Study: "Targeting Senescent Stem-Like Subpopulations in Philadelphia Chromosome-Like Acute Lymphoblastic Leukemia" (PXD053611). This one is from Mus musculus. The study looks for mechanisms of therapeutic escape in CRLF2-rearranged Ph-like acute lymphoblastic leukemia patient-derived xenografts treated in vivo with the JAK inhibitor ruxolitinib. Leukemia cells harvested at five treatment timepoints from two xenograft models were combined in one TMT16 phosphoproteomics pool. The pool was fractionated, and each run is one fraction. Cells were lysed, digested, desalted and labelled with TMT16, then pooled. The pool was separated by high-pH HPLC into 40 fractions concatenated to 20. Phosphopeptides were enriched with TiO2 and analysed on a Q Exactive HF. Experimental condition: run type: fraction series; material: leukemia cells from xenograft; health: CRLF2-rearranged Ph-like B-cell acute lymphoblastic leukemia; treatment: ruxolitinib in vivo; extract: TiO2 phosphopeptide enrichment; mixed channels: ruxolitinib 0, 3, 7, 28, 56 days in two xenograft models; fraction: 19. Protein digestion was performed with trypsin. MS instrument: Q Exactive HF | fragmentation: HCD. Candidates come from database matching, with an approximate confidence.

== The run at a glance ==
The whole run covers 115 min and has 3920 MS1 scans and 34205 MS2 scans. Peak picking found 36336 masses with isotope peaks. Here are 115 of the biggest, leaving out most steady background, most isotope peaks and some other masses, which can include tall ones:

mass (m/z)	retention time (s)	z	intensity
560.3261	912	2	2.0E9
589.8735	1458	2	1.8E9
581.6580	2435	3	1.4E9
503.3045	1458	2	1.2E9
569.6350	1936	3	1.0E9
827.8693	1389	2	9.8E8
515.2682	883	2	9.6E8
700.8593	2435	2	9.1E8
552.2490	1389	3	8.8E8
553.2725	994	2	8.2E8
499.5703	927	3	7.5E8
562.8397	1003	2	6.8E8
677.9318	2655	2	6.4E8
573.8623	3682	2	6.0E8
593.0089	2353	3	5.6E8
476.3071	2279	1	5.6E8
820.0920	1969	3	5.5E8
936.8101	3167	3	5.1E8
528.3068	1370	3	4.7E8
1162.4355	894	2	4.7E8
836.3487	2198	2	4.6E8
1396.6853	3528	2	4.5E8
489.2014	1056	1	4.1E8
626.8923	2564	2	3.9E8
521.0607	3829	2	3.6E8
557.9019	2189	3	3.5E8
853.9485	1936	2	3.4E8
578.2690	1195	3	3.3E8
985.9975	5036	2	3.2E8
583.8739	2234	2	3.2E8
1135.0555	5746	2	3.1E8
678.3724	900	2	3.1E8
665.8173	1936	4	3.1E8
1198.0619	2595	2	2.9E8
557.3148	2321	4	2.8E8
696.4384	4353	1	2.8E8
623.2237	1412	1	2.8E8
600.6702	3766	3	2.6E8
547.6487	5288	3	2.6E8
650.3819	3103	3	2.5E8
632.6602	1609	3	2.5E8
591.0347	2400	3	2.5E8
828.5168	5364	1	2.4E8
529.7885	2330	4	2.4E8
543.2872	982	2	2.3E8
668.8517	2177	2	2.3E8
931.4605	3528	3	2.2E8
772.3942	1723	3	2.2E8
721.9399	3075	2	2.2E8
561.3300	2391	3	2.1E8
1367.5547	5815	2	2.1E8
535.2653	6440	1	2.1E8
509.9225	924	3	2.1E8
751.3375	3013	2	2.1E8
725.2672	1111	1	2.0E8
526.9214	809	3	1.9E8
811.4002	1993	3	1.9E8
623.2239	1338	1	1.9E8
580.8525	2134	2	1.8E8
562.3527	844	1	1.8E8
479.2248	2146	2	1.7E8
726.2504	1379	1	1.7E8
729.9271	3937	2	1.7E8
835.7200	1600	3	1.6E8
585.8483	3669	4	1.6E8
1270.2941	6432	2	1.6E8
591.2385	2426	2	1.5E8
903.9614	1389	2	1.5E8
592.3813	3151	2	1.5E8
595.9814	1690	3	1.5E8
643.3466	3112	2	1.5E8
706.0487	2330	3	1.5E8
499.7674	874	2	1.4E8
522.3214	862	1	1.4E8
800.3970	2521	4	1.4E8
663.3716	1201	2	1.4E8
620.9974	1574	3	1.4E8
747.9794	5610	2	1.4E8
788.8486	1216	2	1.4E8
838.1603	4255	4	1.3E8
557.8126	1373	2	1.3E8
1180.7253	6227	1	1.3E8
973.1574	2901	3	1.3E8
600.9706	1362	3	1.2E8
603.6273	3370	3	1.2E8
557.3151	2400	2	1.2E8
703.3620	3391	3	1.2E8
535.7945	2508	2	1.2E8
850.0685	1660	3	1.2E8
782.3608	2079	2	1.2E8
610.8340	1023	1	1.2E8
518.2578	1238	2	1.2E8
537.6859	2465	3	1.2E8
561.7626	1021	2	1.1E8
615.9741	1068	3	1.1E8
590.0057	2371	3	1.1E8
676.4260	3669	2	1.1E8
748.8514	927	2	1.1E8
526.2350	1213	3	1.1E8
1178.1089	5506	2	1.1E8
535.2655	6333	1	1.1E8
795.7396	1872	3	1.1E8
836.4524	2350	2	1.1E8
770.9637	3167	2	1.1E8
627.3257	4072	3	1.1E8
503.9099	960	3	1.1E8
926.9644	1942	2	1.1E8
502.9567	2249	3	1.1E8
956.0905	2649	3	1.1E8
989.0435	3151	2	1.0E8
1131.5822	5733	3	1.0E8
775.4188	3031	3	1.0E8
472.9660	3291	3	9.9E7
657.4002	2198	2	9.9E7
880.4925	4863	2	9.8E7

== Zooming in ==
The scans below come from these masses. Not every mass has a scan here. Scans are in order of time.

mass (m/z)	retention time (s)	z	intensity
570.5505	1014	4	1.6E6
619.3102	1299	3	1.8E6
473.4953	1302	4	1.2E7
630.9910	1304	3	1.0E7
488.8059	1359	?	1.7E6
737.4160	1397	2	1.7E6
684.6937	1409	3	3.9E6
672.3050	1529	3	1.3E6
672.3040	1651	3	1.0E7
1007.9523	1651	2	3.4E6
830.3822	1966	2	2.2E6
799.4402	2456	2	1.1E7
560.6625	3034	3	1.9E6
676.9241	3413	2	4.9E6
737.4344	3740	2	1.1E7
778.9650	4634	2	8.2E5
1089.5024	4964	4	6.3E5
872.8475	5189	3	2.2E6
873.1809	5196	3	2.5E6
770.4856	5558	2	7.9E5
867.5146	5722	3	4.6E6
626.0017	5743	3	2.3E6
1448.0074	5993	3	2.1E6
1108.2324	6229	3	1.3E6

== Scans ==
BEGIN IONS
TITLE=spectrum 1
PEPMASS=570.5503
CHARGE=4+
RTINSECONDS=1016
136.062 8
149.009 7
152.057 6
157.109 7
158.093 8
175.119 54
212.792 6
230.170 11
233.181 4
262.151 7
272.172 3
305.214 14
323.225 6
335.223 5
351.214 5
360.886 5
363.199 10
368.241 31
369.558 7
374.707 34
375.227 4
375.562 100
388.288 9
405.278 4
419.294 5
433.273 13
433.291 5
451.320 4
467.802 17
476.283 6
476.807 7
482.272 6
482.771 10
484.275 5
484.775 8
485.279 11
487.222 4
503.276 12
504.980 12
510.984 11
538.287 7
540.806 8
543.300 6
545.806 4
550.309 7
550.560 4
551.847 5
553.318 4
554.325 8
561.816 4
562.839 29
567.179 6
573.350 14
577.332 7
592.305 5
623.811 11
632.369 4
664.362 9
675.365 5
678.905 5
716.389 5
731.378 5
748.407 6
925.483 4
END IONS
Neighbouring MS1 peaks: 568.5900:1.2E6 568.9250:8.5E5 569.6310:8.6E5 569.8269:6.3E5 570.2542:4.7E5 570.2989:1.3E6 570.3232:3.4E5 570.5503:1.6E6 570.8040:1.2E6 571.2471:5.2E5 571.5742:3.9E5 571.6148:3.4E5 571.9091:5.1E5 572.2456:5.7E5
Best hit: (+304.21)-QK(+304.21)S(+79.97)PAQSDSTTQRR isolated at M+1
Confidence: highly likely
Runners-up: none found
Assigned peaks:
- y1-18, 157.109
- y1-17, 158.093
- y1, 175.119
- intact tag, 305.214
- y6^2+, 374.707
- a1, 405.278
- b1, 433.273
- b2^2+, 433.291
- b3-98^2+, 467.802
- y4-17, 543.300
- precursor-98^4+, 545.806
- b5-98^2+, 551.847
- y11^2+, 623.811
- y6-17, 731.378
- y6, 748.407

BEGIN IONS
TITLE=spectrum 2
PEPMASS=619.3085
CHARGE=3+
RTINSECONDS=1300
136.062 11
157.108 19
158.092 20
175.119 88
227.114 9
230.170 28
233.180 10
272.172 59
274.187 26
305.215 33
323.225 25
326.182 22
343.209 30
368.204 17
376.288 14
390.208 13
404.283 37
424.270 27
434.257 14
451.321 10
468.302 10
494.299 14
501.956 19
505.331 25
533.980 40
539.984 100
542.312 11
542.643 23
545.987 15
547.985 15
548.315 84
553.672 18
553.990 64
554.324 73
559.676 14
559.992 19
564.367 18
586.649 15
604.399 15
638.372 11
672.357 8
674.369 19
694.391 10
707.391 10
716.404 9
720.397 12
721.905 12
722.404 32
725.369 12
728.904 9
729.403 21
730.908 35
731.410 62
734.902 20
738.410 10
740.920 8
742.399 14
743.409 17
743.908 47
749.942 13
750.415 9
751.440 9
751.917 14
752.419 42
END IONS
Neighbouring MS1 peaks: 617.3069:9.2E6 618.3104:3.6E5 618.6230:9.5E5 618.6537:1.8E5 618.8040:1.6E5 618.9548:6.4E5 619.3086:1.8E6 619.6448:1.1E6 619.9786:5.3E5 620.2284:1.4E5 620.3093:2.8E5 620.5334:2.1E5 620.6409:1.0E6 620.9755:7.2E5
Best hit: (+304.21)-VTVSRAS(+79.97)SSRS(+79.97)VR
Confidence: about even
Runners-up: (+304.21)-VTVSRASS(+79.97)SRS(+79.97)VR [less likely]; (+304.21)-VTVSRASSS(+79.97)RS(+79.97)VR [less likely]; (+304.21)-VTVS(+79.97)RASSSRS(+79.97)VR [less likely]
Assigned peaks (best match):
- y1-18, 157.108
- y1-17, 158.092
- y1, 175.119
- y2, 274.187
- intact tag, 305.215
- y3-98, 343.209
- a1, 376.288
- b1, 404.283
- b5^2+, 424.270
- b7-98^2+, 494.299
- b2, 505.331
- precursor-98^3+, 586.649
- b3, 604.399

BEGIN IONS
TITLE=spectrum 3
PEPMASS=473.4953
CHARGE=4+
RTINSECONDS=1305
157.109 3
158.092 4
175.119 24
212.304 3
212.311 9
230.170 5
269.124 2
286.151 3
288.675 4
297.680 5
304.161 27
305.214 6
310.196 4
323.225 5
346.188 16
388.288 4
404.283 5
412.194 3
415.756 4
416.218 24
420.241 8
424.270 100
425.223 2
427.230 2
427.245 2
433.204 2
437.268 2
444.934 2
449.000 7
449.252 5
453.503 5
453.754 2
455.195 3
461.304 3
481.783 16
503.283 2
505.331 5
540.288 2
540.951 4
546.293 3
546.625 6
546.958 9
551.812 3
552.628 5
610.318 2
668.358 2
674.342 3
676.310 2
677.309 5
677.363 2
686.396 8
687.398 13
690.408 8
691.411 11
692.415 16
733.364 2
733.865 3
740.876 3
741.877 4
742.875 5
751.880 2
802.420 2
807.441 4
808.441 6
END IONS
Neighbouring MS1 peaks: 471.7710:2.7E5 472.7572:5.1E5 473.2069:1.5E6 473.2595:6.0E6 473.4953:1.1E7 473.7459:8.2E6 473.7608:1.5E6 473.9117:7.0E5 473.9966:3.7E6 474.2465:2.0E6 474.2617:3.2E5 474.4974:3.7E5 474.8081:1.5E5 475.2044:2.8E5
Best hit: (+304.21)-DRDAS(+79.97)PK(+304.21)EER
Confidence: almost certain
Runners-up: none found
Assigned peaks:
- y1-18, 157.109
- y1-17, 158.092
- y1, 175.119
- y2-18, 286.151
- b2^2+, 288.675
- y2, 304.161
- intact tag, 305.214
- b3^2+, 346.188
- b5-98^2+, 416.218
- b1, 420.241
- y3, 433.204
- precursor-98^4+, 449.000
- precursor-98^4+ M+1, 449.252
- y5^2+, 481.783
- y7-98^2+, 551.812
- b3-17, 674.342

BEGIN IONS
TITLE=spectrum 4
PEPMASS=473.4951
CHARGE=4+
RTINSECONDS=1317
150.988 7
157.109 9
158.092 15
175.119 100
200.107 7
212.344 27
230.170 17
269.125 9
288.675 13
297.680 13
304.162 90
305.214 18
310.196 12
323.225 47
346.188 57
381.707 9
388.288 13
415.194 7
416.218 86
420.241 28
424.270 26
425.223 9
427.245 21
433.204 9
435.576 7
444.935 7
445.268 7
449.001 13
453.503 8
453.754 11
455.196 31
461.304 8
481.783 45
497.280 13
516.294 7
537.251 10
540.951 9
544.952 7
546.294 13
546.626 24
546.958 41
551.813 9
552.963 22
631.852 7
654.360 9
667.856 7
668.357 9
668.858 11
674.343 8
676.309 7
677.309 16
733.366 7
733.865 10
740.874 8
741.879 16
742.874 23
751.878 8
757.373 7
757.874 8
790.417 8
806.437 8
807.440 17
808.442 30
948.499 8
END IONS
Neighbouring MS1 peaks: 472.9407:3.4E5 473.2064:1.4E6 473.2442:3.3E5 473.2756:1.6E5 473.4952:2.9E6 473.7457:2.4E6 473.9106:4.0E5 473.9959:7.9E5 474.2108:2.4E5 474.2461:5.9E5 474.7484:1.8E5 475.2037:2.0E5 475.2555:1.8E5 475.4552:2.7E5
The same precursor as scan 3 and at about the same time. The peaks in common include scan 3's b1, b2^2+, b3^2+, y1, y2, y3 and y5^2+.
Best hit: (+304.21)-DRDAS(+79.97)PK(+304.21)EER
Confidence: almost certain
Runners-up: none found
Assigned peaks:
- y1-18, 157.109
- y1-17, 158.092
- y1, 175.119
- b2^2+, 288.675
- y2, 304.162
- intact tag, 305.214
- b3^2+, 346.188
- b4^2+, 381.707
- y3-18, 415.194
- b5-98^2+, 416.218
- b1, 420.241
- y3, 433.204
- precursor-98^4+, 449.001
- y5^2+, 481.783
- y6-98^2+, 516.294
- y7-98^2+, 551.813
- b3-17, 674.343

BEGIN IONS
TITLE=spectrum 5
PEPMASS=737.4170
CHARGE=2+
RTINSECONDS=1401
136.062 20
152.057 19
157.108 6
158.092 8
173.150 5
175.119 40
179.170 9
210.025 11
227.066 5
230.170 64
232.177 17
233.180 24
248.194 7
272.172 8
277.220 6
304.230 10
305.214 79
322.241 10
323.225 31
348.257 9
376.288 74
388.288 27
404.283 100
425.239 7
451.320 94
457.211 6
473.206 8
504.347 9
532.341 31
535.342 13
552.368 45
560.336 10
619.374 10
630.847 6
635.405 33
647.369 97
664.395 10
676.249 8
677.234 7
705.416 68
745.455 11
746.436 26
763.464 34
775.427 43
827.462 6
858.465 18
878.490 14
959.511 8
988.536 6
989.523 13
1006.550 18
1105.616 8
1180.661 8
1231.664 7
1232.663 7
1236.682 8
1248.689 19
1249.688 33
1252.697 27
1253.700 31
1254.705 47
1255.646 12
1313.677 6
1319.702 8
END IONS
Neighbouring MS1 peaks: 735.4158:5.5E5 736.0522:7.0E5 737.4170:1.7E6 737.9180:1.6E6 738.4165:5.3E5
Best hit: (+304.21)-VQDQM(+15.99)TK(+304.21)
Confidence: almost certain
Runners-up: none found
Assigned peaks:
- intact tag, 305.214
- a1, 376.288
- b1, 404.283
- y1, 451.320
- a2, 504.347
- b2, 532.341
- y2-17, 535.342
- y2, 552.368
- a3, 619.374
- y3-64, 635.405
- b3, 647.369
- precursor-64^2+, 705.416
- y4-64, 763.464
- b4, 775.427
- y4, 827.462
- b5-64, 858.465
- y5-64, 878.490
- b6-64, 959.511
- y6-64, 1006.550

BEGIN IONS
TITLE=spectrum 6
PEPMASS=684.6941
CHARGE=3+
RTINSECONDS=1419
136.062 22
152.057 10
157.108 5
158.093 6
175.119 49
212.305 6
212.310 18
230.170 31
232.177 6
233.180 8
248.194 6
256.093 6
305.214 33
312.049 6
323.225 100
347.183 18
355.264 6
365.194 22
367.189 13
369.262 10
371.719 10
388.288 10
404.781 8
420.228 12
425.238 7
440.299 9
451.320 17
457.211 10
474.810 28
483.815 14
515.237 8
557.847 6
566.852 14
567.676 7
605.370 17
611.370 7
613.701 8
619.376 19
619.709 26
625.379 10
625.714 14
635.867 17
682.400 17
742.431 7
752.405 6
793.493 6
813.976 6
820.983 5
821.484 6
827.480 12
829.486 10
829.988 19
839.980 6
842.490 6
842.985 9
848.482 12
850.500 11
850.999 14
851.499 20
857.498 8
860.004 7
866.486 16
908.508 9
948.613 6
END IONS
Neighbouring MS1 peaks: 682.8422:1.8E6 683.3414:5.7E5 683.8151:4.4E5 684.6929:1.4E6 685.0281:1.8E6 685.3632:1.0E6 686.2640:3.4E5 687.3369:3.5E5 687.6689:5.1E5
Best hit: (+304.21)-K(+304.21)AAS(+79.97)PS(+79.97)PQSVRR
Confidence: highly likely
Runners-up: none found
Assigned peaks:
- y1-18, 157.108
- y1-17, 158.093
- y1, 175.119
- intact tag, 305.214
- b1^2+, 369.262
- y6^2+, 371.719
- b2^2+, 404.781
- b3^2+, 440.299
- b4-98^2+, 474.810
- y6, 742.431
- y8-98, 908.508
- b4-98, 948.613

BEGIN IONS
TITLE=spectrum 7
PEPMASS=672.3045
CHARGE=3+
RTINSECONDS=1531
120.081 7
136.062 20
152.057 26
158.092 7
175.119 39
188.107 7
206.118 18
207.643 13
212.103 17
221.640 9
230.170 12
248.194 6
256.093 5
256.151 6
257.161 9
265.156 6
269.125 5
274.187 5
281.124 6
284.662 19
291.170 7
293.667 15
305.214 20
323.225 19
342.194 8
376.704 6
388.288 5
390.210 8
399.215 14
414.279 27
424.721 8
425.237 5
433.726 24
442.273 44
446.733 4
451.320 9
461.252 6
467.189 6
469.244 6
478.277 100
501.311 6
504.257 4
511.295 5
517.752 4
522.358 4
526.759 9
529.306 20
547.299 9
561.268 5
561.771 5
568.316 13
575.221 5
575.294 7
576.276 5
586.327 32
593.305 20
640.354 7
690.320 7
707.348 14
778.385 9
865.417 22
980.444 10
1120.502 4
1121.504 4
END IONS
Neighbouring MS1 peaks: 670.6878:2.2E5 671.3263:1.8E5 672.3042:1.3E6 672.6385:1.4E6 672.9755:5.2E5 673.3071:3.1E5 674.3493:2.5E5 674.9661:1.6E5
Best hit: (+304.21)-HSGPNS(+79.97)ADSANDGFVR
Confidence: almost certain
Runners-up: none found
Assigned peaks:
- immonium F, 120.081
- y1-17, 158.092
- y1, 175.119
- PN internal, 212.103
- b1^2+, 221.640
- b2-18^2+, 256.151
- y2-17, 257.161
- b2^2+, 265.156
- GPN internal, 269.125
- y2, 274.187
- b3-18^2+, 284.662
- b3^2+, 293.667
- intact tag, 305.214
- b4^2+, 342.194
- b5-18^2+, 390.210
- b5^2+, 399.215
- a1, 414.279
- b6-98^2+, 433.726
- b1, 442.273
- y4-17, 461.252
- b7-98^2+, 469.244
- y4, 478.277
- a2, 501.311
- b2-18, 511.295
- b8-98^2+, 526.759
- b2, 529.306
- b3-18, 568.316
- y5-18, 575.294
- y5-17, 576.276
- b3, 586.327
- y5, 593.305
- y6-17, 690.320
- y6, 707.348
- y7, 778.385
- y8, 865.417
- y9, 980.444
- y11-98, 1120.502
- y11-98 M+1, 1121.504

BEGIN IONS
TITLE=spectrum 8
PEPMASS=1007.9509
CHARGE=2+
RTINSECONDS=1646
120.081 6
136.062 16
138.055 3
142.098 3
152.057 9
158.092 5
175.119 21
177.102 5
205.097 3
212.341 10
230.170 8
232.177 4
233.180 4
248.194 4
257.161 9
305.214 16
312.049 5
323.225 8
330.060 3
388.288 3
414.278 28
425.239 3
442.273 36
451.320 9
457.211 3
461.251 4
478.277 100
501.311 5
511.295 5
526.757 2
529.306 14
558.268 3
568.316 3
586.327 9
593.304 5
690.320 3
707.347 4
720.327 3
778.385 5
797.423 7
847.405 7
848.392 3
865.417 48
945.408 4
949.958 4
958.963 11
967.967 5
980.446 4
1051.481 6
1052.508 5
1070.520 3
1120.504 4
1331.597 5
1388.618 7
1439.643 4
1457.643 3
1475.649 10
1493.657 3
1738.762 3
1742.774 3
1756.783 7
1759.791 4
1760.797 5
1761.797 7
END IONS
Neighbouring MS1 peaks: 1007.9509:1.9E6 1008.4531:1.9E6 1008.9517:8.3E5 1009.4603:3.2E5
The same neutral mass as scan 7, at another charge, but 2 min later. The peaks in common include scan 7's b3, y1, y4, y5, y6, y7, y8 and y9.
Best hit: (+304.21)-HSGPNS(+79.97)ADSANDGFVR
Confidence: almost certain
Runners-up: none found
Assigned peaks:
- immonium F, 120.081
- y1-17, 158.092
- y1, 175.119
- GF-28 internal, 177.102
- GF internal, 205.097
- y2-17, 257.161
- intact tag, 305.214
- a1, 414.278
- b1, 442.273
- y4-17, 461.251
- y4, 478.277
- a2, 501.311
- b2-18, 511.295
- b8-98^2+, 526.757
- b2, 529.306
- b3-18, 568.316
- b3, 586.327
- y5, 593.304
- y6-17, 690.320
- y6, 707.347
- b12-98^2+, 720.327
- y7, 778.385
- b5, 797.423
- y8-18, 847.405
- y8-17, 848.392
- y8, 865.417
- precursor-98^2+, 958.963
- y9, 980.446
- y10, 1051.481
- b8-98, 1052.508
- y11-98, 1120.504
- y13-98, 1331.597
- y14-98, 1388.618
- b12-98, 1439.643
- y15-98, 1475.649

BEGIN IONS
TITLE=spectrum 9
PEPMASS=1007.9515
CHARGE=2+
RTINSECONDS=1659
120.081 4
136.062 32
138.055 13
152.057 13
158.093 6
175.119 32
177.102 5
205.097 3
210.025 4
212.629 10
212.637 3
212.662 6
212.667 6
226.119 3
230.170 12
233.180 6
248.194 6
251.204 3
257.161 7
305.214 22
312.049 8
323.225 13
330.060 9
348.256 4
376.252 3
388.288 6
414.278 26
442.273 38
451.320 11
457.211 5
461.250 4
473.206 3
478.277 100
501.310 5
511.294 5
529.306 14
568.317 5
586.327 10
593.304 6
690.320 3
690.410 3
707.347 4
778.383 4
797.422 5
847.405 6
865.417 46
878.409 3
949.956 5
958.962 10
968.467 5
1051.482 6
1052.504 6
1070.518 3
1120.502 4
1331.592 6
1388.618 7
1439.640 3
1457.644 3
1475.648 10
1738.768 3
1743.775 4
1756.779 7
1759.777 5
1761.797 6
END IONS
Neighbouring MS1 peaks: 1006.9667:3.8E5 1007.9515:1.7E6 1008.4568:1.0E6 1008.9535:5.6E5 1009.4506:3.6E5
Same precursor as scan 8 and at about the same time. Recurring here: that scan's b5, y1, y4, y5, y6, y7, y8 and y10.
Best hit: (+304.21)-HSGPNS(+79.97)ADSANDGFVR
Confidence: almost certain
Runners-up: none found
Assigned peaks:
- immonium F, 120.081
- y1-17, 158.093
- y1, 175.119
- GF-28 internal, 177.102
- GF internal, 205.097
- y2-17, 257.161
- intact tag, 305.214
- a1, 414.278
- b1, 442.273
- y4-17, 461.250
- y4, 478.277
- a2, 501.310
- b2-18, 511.294
- b2, 529.306
- b3-18, 568.317
- b3, 586.327
- y5, 593.304
- y6-17, 690.320
- y6, 707.347
- y7, 778.383
- b5, 797.422
- y8-18, 847.405
- y8, 865.417
- precursor-98^2+, 958.962
- y10, 1051.482
- b8-98, 1052.504
- y11-98, 1120.502
- y13-98, 1331.592
- y14-98, 1388.618
- b12-98, 1439.640
- y15-98, 1475.648

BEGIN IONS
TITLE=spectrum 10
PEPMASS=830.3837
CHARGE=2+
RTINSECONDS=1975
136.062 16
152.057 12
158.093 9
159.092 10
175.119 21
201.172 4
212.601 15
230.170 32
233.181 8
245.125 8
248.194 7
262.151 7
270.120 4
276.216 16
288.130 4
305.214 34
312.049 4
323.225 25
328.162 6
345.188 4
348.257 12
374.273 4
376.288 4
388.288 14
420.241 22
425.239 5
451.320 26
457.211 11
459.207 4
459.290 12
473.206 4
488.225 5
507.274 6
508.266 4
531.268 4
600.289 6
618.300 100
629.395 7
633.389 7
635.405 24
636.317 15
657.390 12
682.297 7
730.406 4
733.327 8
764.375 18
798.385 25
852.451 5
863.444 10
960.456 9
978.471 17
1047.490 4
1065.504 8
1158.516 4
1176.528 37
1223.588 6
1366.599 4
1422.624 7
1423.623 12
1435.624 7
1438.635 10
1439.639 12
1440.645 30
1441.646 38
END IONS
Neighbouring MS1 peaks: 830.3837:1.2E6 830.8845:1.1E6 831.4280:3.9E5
Best hit: (+304.21)-DSEQVDSWM(+15.99)SR
Confidence: almost certain
Runners-up: none found
Assigned peaks:
- y1-17, 158.093
- immonium W, 159.092
- y1, 175.119
- y2-17, 245.125
- y2, 262.151
- intact tag, 305.214
- y3-64, 345.188
- b1, 420.241
- b2, 507.274
- y4-64, 531.268
- b3-18, 618.300
- b3, 636.317
- y5, 682.297
- y6-64, 733.327
- b4, 764.375
- precursor-64^2+, 798.385
- b5, 863.444
- b6-18, 960.456
- b6, 978.471
- b7-18, 1047.490
- b7, 1065.504
- y10-64, 1176.528

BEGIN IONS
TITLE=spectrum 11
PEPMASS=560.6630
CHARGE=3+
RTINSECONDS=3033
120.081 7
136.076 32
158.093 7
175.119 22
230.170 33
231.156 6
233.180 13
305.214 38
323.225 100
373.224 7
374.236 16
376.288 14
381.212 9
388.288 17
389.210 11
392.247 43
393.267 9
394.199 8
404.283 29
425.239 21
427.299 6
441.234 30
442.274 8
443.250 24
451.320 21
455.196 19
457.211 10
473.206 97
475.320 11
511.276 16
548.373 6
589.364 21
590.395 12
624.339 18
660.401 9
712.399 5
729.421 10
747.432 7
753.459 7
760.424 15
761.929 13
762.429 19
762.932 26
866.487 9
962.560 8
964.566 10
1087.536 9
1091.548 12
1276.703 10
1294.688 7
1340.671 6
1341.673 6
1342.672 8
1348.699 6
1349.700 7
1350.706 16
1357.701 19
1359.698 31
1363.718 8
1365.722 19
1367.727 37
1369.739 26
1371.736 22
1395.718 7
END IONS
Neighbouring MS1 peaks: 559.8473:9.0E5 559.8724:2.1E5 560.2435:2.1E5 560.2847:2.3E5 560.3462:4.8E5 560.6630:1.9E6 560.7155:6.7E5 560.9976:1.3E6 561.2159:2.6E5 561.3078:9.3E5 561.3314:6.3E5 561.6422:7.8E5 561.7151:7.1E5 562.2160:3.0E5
Best hit: (+304.21)-VANASYYRK(+304.21)
Confidence: almost certain
Runners-up: none found
Assigned peaks:
- immonium Y, 136.076
- intact tag, 305.214
- a1, 376.288
- b1, 404.283
- y1, 451.320
- b2, 475.320
- b3, 589.364
- y2-17, 590.395
- b4, 660.401
- b5-18, 729.421
- b5, 747.432
- y3-17, 753.459
- y8, 1276.703

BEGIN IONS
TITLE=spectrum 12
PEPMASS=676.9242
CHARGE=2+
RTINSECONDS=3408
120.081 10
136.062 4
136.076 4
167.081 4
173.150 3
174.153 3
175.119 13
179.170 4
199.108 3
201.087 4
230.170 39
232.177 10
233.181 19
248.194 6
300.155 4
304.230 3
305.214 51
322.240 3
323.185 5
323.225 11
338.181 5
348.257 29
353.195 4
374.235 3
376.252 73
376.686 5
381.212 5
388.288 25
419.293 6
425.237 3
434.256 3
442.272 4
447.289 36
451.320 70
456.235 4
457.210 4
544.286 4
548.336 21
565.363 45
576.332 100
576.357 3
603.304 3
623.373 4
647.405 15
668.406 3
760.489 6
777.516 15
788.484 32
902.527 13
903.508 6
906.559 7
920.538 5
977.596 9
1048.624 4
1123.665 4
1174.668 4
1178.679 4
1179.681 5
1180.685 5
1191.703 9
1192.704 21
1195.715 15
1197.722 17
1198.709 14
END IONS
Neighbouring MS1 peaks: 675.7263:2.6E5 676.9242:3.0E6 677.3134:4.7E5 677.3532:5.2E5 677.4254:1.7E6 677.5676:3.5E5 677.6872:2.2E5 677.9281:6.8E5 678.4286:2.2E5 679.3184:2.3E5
Best hit: (+304.21)-AAEVLNK(+304.21)
Confidence: about even
Runners-up: none found
Assigned peaks:
- AE internal, 201.087
- AEV internal, 300.155
- intact tag, 305.214
- a1, 348.257
- b1, 376.252
- a2, 419.293
- b2, 447.289
- y1, 451.320
- a3, 548.336
- y2, 565.363
- b3, 576.332
- precursor-17^2+, 668.406
- y4-17, 760.489
- y4, 777.516
- b5, 788.484
- b6, 902.527
- y5, 906.559
- y6, 977.596

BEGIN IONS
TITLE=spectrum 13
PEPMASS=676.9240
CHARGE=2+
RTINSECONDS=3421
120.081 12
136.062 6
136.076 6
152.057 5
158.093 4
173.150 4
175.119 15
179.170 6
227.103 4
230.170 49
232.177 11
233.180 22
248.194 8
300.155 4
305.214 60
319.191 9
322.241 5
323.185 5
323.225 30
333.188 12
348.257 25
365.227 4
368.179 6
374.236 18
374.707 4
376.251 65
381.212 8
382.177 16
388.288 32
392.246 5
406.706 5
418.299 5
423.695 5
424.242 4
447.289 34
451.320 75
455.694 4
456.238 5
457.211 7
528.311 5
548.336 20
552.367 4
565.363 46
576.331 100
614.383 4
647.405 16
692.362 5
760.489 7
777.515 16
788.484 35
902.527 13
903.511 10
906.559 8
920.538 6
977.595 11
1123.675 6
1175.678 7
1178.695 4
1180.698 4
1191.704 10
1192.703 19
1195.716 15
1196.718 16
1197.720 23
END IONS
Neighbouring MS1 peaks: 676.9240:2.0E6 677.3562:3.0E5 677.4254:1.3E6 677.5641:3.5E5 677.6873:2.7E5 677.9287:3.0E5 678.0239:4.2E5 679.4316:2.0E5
Best hit: (+304.21)-AAEVLNK(+304.21)
Confidence: about even
Runners-up: none found
Assigned peaks:
- AEV internal, 300.155
- intact tag, 305.214
- a1, 348.257
- b1, 376.251
- b2, 447.289
- y1, 451.320
- a3, 548.336
- y2, 565.363
- b3, 576.331
- y4-17, 760.489
- y4, 777.515
- b5, 788.484
- b6, 902.527
- y5, 906.559
- y6, 977.595

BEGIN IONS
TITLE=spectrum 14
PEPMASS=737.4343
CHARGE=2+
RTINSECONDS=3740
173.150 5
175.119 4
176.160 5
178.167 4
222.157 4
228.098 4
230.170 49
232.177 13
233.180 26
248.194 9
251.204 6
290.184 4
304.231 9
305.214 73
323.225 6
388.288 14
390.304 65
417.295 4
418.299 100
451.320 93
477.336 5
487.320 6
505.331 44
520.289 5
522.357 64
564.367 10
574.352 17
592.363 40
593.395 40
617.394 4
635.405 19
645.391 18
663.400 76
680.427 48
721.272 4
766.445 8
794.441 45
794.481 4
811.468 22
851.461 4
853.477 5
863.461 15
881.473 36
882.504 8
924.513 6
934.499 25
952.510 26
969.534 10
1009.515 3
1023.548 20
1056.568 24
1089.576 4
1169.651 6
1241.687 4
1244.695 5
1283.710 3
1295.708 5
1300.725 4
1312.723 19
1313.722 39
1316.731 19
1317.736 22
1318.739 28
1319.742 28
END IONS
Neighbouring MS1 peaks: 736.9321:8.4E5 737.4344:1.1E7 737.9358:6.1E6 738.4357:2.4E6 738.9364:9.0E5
Best hit: (+304.21)-LSSAMSAAK(+304.21)
Confidence: almost certain
Runners-up: none found
Assigned peaks:
- intact tag, 305.214
- a1, 390.304
- b1, 418.299
- y1, 451.320
- a2, 477.336
- b2-18, 487.320
- b2, 505.331
- y2, 522.357
- a3, 564.367
- b3-18, 574.352
- b3, 592.363
- y3, 593.395
- a4, 635.405
- b4-18, 645.391
- b4, 663.400
- y4, 680.427
- a5, 766.445
- b5, 794.441
- y5, 811.468
- a6, 853.477
- b6-18, 863.461
- b6, 881.473
- y6, 882.504
- a7, 924.513
- b7-18, 934.499
- b7, 952.510
- y7, 969.534
- b8, 1023.548
- y8, 1056.568

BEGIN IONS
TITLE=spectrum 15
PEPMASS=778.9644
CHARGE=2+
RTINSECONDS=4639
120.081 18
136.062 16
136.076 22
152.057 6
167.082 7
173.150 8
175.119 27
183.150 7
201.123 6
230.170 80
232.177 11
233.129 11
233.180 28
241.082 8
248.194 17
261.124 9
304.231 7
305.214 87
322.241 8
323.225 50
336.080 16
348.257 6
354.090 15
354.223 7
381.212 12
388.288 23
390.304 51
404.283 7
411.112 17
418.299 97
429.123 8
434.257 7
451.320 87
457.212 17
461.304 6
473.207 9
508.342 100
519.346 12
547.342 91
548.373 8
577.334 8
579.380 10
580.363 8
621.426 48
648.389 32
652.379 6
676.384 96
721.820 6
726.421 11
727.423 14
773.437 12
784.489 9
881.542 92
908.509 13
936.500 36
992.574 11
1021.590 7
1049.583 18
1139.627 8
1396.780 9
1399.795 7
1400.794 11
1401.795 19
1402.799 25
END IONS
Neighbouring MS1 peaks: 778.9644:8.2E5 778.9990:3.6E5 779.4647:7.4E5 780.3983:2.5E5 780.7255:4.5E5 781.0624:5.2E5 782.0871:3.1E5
Best hit: (+304.21)-LEEPYLGK(+304.21)
Confidence: almost certain
Runners-up: none found
Assigned peaks:
- immonium Y, 136.076
- PY-28 internal, 233.129
- PY internal, 261.124
- intact tag, 305.214
- a1, 390.304
- b1, 418.299
- y1, 451.320
- y2, 508.342
- a2, 519.346
- b2, 547.342
- y3, 621.426
- a3, 648.389
- b3, 676.384
- b4, 773.437
- y4, 784.489
- y5, 881.542
- a5, 908.509
- b5, 936.500
- y6-18, 992.574
- a6, 1021.590
- b6, 1049.583
- y7, 1139.627

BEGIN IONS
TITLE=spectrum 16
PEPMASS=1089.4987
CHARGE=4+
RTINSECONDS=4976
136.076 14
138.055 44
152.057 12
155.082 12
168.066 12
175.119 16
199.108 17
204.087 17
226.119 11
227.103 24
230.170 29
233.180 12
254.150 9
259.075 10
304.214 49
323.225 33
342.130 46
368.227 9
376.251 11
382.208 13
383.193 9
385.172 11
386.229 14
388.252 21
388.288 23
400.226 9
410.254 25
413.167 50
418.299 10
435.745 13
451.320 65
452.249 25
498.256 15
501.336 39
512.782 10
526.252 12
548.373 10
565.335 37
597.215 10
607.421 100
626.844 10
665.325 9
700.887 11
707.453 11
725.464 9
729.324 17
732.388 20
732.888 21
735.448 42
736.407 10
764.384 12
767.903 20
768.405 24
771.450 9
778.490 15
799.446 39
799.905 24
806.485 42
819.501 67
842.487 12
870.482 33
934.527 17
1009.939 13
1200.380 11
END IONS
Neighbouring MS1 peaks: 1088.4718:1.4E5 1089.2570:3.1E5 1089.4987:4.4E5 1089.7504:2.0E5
Best hit: no peptide assigned

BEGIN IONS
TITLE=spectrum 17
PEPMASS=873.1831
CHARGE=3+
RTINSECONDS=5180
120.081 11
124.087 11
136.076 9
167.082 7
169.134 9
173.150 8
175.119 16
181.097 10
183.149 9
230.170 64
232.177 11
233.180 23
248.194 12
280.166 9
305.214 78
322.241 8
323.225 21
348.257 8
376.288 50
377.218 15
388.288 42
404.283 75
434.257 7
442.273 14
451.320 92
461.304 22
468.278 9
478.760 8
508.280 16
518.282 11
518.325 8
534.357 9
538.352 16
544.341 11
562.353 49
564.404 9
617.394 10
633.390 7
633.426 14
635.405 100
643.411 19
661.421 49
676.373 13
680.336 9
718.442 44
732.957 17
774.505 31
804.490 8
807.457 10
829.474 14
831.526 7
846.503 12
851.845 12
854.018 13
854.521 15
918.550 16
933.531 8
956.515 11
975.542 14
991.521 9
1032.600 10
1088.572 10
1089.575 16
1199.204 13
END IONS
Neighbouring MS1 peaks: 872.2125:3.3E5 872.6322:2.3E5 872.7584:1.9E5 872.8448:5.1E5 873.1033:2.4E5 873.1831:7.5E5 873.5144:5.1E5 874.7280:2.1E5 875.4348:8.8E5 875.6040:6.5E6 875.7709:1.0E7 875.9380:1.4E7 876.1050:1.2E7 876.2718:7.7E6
Best hit: (+304.21)-VGTVIGSNK(+304.21)LEQM(+15.99)PSK(+304.21) isolated at M+1
Confidence: almost certain
Runners-up: none found
Assigned peaks:
- intact tag, 305.214
- a1, 376.288
- b1, 404.283
- y1, 451.320
- b2, 461.304
- a3, 534.357
- y2, 538.352
- b3-18, 544.341
- b3, 562.353
- y3-18, 617.394
- a4, 633.426
- y3, 635.405
- b4-18, 643.411
- b4, 661.421
- y4-64, 718.442
- b9^2+, 732.957
- b5, 774.505
- b6, 831.526
- y5-64, 846.503
- b11^2+, 854.018
- b11^2+ M+1, 854.521
- b7, 918.550
- y6-64, 975.542
- b8, 1032.600

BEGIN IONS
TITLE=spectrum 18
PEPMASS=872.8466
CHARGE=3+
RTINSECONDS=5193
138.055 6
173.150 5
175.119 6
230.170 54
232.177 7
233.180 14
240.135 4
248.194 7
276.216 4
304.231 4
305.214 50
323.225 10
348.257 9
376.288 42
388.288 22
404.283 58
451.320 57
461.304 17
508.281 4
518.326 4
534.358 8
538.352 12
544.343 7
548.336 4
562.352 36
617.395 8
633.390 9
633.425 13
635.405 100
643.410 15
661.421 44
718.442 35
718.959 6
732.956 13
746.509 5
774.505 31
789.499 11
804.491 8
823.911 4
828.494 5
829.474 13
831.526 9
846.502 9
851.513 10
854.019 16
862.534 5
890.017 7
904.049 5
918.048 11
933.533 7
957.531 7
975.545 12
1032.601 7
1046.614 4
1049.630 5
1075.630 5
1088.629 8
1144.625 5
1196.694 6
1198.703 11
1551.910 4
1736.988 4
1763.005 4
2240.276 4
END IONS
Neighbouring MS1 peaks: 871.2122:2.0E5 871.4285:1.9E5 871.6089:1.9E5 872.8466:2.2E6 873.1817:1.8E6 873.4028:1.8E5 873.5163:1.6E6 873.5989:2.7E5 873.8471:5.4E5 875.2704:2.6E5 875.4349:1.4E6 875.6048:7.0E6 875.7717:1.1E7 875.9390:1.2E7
Best hit: (+304.21)-VGTVIGSNK(+304.21)LEQM(+15.99)PSK(+304.21)
Confidence: almost certain
Runners-up: none found
Assigned peaks:
- intact tag, 305.214
- a1, 376.288
- b1, 404.283
- y1, 451.320
- b2, 461.304
- a3, 534.358
- y2, 538.352
- b3-18, 544.343
- b3, 562.352
- y3-18, 617.395
- a4, 633.425
- y3, 635.405
- b4-18, 643.410
- b4, 661.421
- y4-64, 718.442
- b9^2+, 732.956
- a5, 746.509
- b5, 774.505
- b10^2+, 789.499
- b6, 831.526
- y5-64, 846.502
- precursor-64^3+, 851.513
- b11^2+, 854.019
- b12^2+, 918.048
- y6-64, 975.545
- b8, 1032.601
- y7-64, 1088.629

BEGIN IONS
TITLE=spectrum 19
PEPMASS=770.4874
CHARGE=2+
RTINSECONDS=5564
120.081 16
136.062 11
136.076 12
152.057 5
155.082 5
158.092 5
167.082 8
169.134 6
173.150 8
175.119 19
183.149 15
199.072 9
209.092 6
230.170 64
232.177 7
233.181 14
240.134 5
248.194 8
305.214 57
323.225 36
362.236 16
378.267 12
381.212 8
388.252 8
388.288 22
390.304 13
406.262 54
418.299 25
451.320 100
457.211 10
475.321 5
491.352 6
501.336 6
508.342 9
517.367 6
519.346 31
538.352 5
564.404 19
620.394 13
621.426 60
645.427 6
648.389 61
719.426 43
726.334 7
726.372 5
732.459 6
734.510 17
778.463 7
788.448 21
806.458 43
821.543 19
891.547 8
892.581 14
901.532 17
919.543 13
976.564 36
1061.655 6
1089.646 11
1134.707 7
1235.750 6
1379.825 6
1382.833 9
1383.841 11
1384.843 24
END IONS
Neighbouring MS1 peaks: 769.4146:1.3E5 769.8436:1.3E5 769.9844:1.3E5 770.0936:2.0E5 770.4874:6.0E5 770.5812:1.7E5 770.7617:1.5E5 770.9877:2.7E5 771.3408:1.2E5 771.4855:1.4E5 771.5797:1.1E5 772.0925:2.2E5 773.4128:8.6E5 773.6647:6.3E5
Best hit: (+304.21)-TLEASLGLK(+304.21)
Confidence: almost certain
Runners-up: none found
Assigned peaks:
- intact tag, 305.214
- a1, 378.267
- b1, 406.262
- y1, 451.320
- a2, 491.352
- b2-18, 501.336
- b2, 519.346
- y2, 564.404
- a3, 620.394
- y3, 621.426
- b3, 648.389
- b4, 719.426
- y4, 734.510
- a5, 778.463
- b5-18, 788.448
- b5, 806.458
- y5, 821.543
- a6, 891.547
- y6, 892.581
- b6-18, 901.532
- b6, 919.543
- b7, 976.564
- a8, 1061.655
- b8, 1089.646
- y8, 1134.707

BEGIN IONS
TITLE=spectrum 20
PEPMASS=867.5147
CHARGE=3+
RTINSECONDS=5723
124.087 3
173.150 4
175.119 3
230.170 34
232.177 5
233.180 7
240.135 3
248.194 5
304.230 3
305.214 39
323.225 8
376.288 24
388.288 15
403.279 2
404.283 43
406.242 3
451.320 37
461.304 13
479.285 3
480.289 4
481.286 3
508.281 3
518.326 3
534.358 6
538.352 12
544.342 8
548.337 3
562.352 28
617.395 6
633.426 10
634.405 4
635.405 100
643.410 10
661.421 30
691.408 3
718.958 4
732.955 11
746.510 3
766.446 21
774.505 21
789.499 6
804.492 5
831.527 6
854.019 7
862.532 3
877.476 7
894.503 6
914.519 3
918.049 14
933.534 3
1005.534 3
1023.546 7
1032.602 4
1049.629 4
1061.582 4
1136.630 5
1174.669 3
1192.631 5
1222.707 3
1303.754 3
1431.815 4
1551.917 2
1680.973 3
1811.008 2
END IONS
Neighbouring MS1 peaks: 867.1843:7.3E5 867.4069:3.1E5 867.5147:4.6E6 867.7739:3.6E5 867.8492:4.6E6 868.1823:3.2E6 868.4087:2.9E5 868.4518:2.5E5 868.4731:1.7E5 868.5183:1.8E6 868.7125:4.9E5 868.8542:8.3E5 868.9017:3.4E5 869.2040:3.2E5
Compared with scan 18, the neutral mass is about 16.00 Da lighter. Recurring here: scan 18's b8, b9^2+, b10^2+, b11^2+, b12^2+, y1, y2 and y3.
Best hit: (+304.21)-VGTVIGSNK(+304.21)LEQMPSK(+304.21)
Confidence: almost certain
Runners-up: none found
Assigned peaks:
- intact tag, 305.214
- a1, 376.288
- b1, 404.283
- y1, 451.320
- b2, 461.304
- a3, 534.358
- y2, 538.352
- b3-18, 544.342
- b3, 562.352
- y3-18, 617.395
- a4, 633.426
- y3, 635.405
- b4-18, 643.410
- b4, 661.421
- GSNK(+304.21) internal, 691.408
- b9^2+, 732.955
- a5, 746.510
- y4, 766.446
- b5, 774.505
- b10^2+, 789.499
- b6, 831.527
- b11^2+, 854.019
- y5-17, 877.476
- y5, 894.503
- b12^2+, 918.049
- y6-18, 1005.534
- y6, 1023.546
- b8, 1032.602
- y7, 1136.630
- y8-17, 1551.917

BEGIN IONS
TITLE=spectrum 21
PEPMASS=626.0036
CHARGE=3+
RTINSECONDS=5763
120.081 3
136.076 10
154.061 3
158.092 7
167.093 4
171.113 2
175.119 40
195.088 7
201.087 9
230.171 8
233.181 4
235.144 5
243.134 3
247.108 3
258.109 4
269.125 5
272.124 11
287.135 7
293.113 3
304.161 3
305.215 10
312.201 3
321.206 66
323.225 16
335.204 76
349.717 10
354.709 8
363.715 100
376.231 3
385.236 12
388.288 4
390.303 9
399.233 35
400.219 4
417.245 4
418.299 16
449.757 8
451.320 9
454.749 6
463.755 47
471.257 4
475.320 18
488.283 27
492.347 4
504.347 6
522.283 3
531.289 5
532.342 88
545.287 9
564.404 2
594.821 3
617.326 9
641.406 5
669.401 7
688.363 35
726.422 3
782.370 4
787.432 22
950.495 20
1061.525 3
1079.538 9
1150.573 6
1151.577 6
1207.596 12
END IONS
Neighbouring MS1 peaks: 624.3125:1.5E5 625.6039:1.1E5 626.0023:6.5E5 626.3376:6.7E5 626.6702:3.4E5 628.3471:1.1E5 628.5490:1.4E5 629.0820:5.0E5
Best hit: (+304.21)-IGGHGAEYVAEALER
Confidence: almost certain
Runners-up: none found
Assigned peaks:
- immonium Y, 136.076
- y1-17, 158.092
- GH-28 internal, 167.093
- VA internal, 171.113
- y1, 175.119
- GH internal, 195.088
- AE internal, 201.087
- LE internal, 243.134
- GAE internal, 258.109
- AEA internal, 272.124
- y2-17, 287.135
- EY internal, 293.113
- y2, 304.161
- intact tag, 305.215
- b4^2+, 335.204
- b5-18^2+, 354.709
- b5^2+, 363.715
- a1, 390.303
- b6^2+, 399.233
- y3-17, 400.219
- y3, 417.245
- b1, 418.299
- b7-18^2+, 454.749
- b7^2+, 463.755
- y4-17, 471.257
- b2, 475.320
- y4, 488.283
- a3, 504.347
- b3, 532.342
- b8^2+, 545.287
- b9^2+, 594.821
- y5, 617.326
- a4, 641.406
- b4, 669.401
- y6, 688.363
- b5, 726.422
- y7, 787.432
- y8, 950.495
- y9-18, 1061.525
- y9, 1079.538
- y10, 1150.573
- y10 M+1, 1151.577
- y11, 1207.596

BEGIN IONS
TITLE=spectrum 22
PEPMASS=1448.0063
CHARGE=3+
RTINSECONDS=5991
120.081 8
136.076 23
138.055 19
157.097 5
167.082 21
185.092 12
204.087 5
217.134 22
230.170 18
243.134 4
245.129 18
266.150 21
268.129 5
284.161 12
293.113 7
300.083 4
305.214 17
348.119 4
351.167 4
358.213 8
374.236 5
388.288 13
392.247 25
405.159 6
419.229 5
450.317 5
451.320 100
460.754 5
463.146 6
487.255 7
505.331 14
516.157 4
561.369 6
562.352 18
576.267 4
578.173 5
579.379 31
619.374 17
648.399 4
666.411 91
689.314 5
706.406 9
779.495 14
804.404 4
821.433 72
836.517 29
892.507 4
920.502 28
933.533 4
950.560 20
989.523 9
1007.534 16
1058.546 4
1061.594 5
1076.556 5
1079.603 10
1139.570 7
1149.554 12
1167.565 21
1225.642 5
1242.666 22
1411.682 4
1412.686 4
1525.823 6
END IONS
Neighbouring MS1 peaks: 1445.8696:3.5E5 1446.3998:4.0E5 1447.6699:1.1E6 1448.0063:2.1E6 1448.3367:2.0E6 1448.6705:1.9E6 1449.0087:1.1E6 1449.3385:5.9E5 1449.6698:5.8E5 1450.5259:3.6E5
Best hit: (+304.21)-SLNSDVSC(+57.02)PFLESDLAYSDDDT(+79.97)PSVYENGLSQK(+304.21) isolated at M+1
Confidence: about even
Runners-up: (+304.21)-SLNSDVSC(+57.02)PFLESDLAYS(+79.97)DDDTPSVYENGLSQK(+304.21) isolated at M+1 [less likely]; (+304.21)-SLNSDVSC(+57.02)PFLES(+79.97)DLAYSDDDTPSVYENGLSQK(+304.21) isolated at M+1 [less likely]
Assigned peaks (best match):
- immonium F, 120.081
- immonium Y, 136.076
- PS-28 internal, 157.097
- PS-18 internal, 167.082
- PS internal, 185.092
- PF-28 internal, 217.134
- LE internal, 243.134
- PF internal, 245.129
- PSV-18 internal, 266.150
- PSV internal, 284.161
- YE internal, 293.113
- intact tag, 305.214
- PFL internal, 358.213
- b1, 392.247
- C(+57.02)PF internal, 405.159
- y1, 451.320
- PFLE internal, 487.255
- b2, 505.331
- y2-18, 561.369
- y2-17, 562.352
- PSVYE internal, 576.267
- y2, 579.379
- b3, 619.374
- y3-18, 648.399
- y3, 666.411
- PFLESD internal, 689.314
- b4, 706.406
- y4, 779.495
- b5-17, 804.404
- b5, 821.433
- y5, 836.517
- a6, 892.507
- b6, 920.502
- y6-17, 933.533
- y6, 950.560
- b7-18, 989.523
- b7, 1007.534
- y7-18, 1061.594
- y7, 1079.603
- a8, 1139.570
- b8-18, 1149.554
- b8, 1167.565
- y8-17, 1225.642
- y8, 1242.666
- b10, 1411.682
- b10 M+1, 1412.686
- y11, 1525.823

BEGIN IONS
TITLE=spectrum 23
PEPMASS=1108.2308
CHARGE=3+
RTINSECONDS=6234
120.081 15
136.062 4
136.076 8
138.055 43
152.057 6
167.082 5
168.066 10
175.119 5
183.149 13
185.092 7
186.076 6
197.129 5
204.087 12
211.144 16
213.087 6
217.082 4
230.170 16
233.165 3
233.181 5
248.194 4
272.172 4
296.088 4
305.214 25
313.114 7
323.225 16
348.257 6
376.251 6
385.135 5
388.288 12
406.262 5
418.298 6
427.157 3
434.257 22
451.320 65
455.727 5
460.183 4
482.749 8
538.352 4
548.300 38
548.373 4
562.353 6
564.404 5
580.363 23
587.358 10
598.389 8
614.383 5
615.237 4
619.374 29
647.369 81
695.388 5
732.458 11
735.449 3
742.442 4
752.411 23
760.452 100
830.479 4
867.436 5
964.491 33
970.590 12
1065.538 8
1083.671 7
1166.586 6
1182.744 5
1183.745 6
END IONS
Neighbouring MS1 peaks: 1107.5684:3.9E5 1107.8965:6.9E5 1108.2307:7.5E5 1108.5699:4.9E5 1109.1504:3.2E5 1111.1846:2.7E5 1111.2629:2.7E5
Best hit: (+304.21)-ENVIPLLVTS(+79.97)NSDQFLTTPDGDEK(+304.21) isolated at M+2
Confidence: less likely
Runners-up: (+304.21)-ENVIPLLVT(+79.97)SN(+0.98)SDQFLTTPDGDEK(+304.21) isolated at M+1 [less likely]; (+304.21)-ENVIPLLVTSNS(+79.97)DQFLTTPDGDEK(+304.21) isolated at M+2 [less likely]; (+304.21)-ENVIPLLVT(+79.97)SNSDQFLTTPDGDEK(+304.21) isolated at M+2 [less likely]
Assigned peaks (best match):
- immonium F, 120.081
- IP-28 internal, 183.149
- PD-28 internal, 185.092
- IP internal, 211.144
- PD internal, 213.087
- intact tag, 305.214
- PDGD internal, 385.135
- a1, 406.262
- b1, 434.257
- y1, 451.320
- y6^2+, 482.749
- b2, 548.300
- y2-18, 562.353
- y2, 580.363
- a3, 619.374
- b3, 647.369
- y3, 695.388
- a4, 732.458
- b4-18, 742.442
- y4, 752.411
- b4, 760.452
- y5, 867.436
- y6, 964.491
- b6, 970.590
- y7, 1065.538
- b7, 1083.671
- y8, 1166.586
- b8, 1182.744
- b8 M+1, 1183.745

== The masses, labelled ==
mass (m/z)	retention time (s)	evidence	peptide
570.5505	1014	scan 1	(+304.21)-QK(+304.21)S(+79.97)PAQSDSTTQRR isolated at M+1
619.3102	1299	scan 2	(+304.21)-VTVSRAS(+79.97)SSRS(+79.97)VR (site uncertain)
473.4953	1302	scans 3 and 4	(+304.21)-DRDAS(+79.97)PK(+304.21)EER
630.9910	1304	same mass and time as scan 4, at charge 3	(+304.21)-DRDAS(+79.97)PK(+304.21)EER
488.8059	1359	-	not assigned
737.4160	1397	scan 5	(+304.21)-VQDQM(+15.99)TK(+304.21)
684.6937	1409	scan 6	(+304.21)-K(+304.21)AAS(+79.97)PS(+79.97)PQSVRR
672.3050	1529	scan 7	(+304.21)-HSGPNS(+79.97)ADSANDGFVR
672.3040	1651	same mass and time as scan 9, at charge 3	(+304.21)-HSGPNS(+79.97)ADSANDGFVR
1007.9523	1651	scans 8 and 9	(+304.21)-HSGPNS(+79.97)ADSANDGFVR
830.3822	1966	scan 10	(+304.21)-DSEQVDSWM(+15.99)SR
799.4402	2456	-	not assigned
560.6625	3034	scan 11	(+304.21)-VANASYYRK(+304.21)
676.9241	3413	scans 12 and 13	(+304.21)-AAEVLNK(+304.21) (only a guess)
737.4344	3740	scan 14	(+304.21)-LSSAMSAAK(+304.21)
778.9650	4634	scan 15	(+304.21)-LEEPYLGK(+304.21)
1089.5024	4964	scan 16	not assigned
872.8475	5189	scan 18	(+304.21)-VGTVIGSNK(+304.21)LEQM(+15.99)PSK(+304.21)
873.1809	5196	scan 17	(+304.21)-VGTVIGSNK(+304.21)LEQM(+15.99)PSK(+304.21) isolated at M+1
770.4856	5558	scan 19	(+304.21)-TLEASLGLK(+304.21)
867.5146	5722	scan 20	(+304.21)-VGTVIGSNK(+304.21)LEQMPSK(+304.21)
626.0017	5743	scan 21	(+304.21)-IGGHGAEYVAEALER
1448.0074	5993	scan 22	(+304.21)-SLNSDVSC(+57.02)PFLESDLAYSDDDT(+79.97)PSVYENGLSQK(+304.21) isolated at M+1 (site uncertain)
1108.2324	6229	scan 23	(+304.21)-ENVIPLLVTS(+79.97)NSDQFLTTPDGDEK(+304.21) isolated at M+2 (modification uncertain)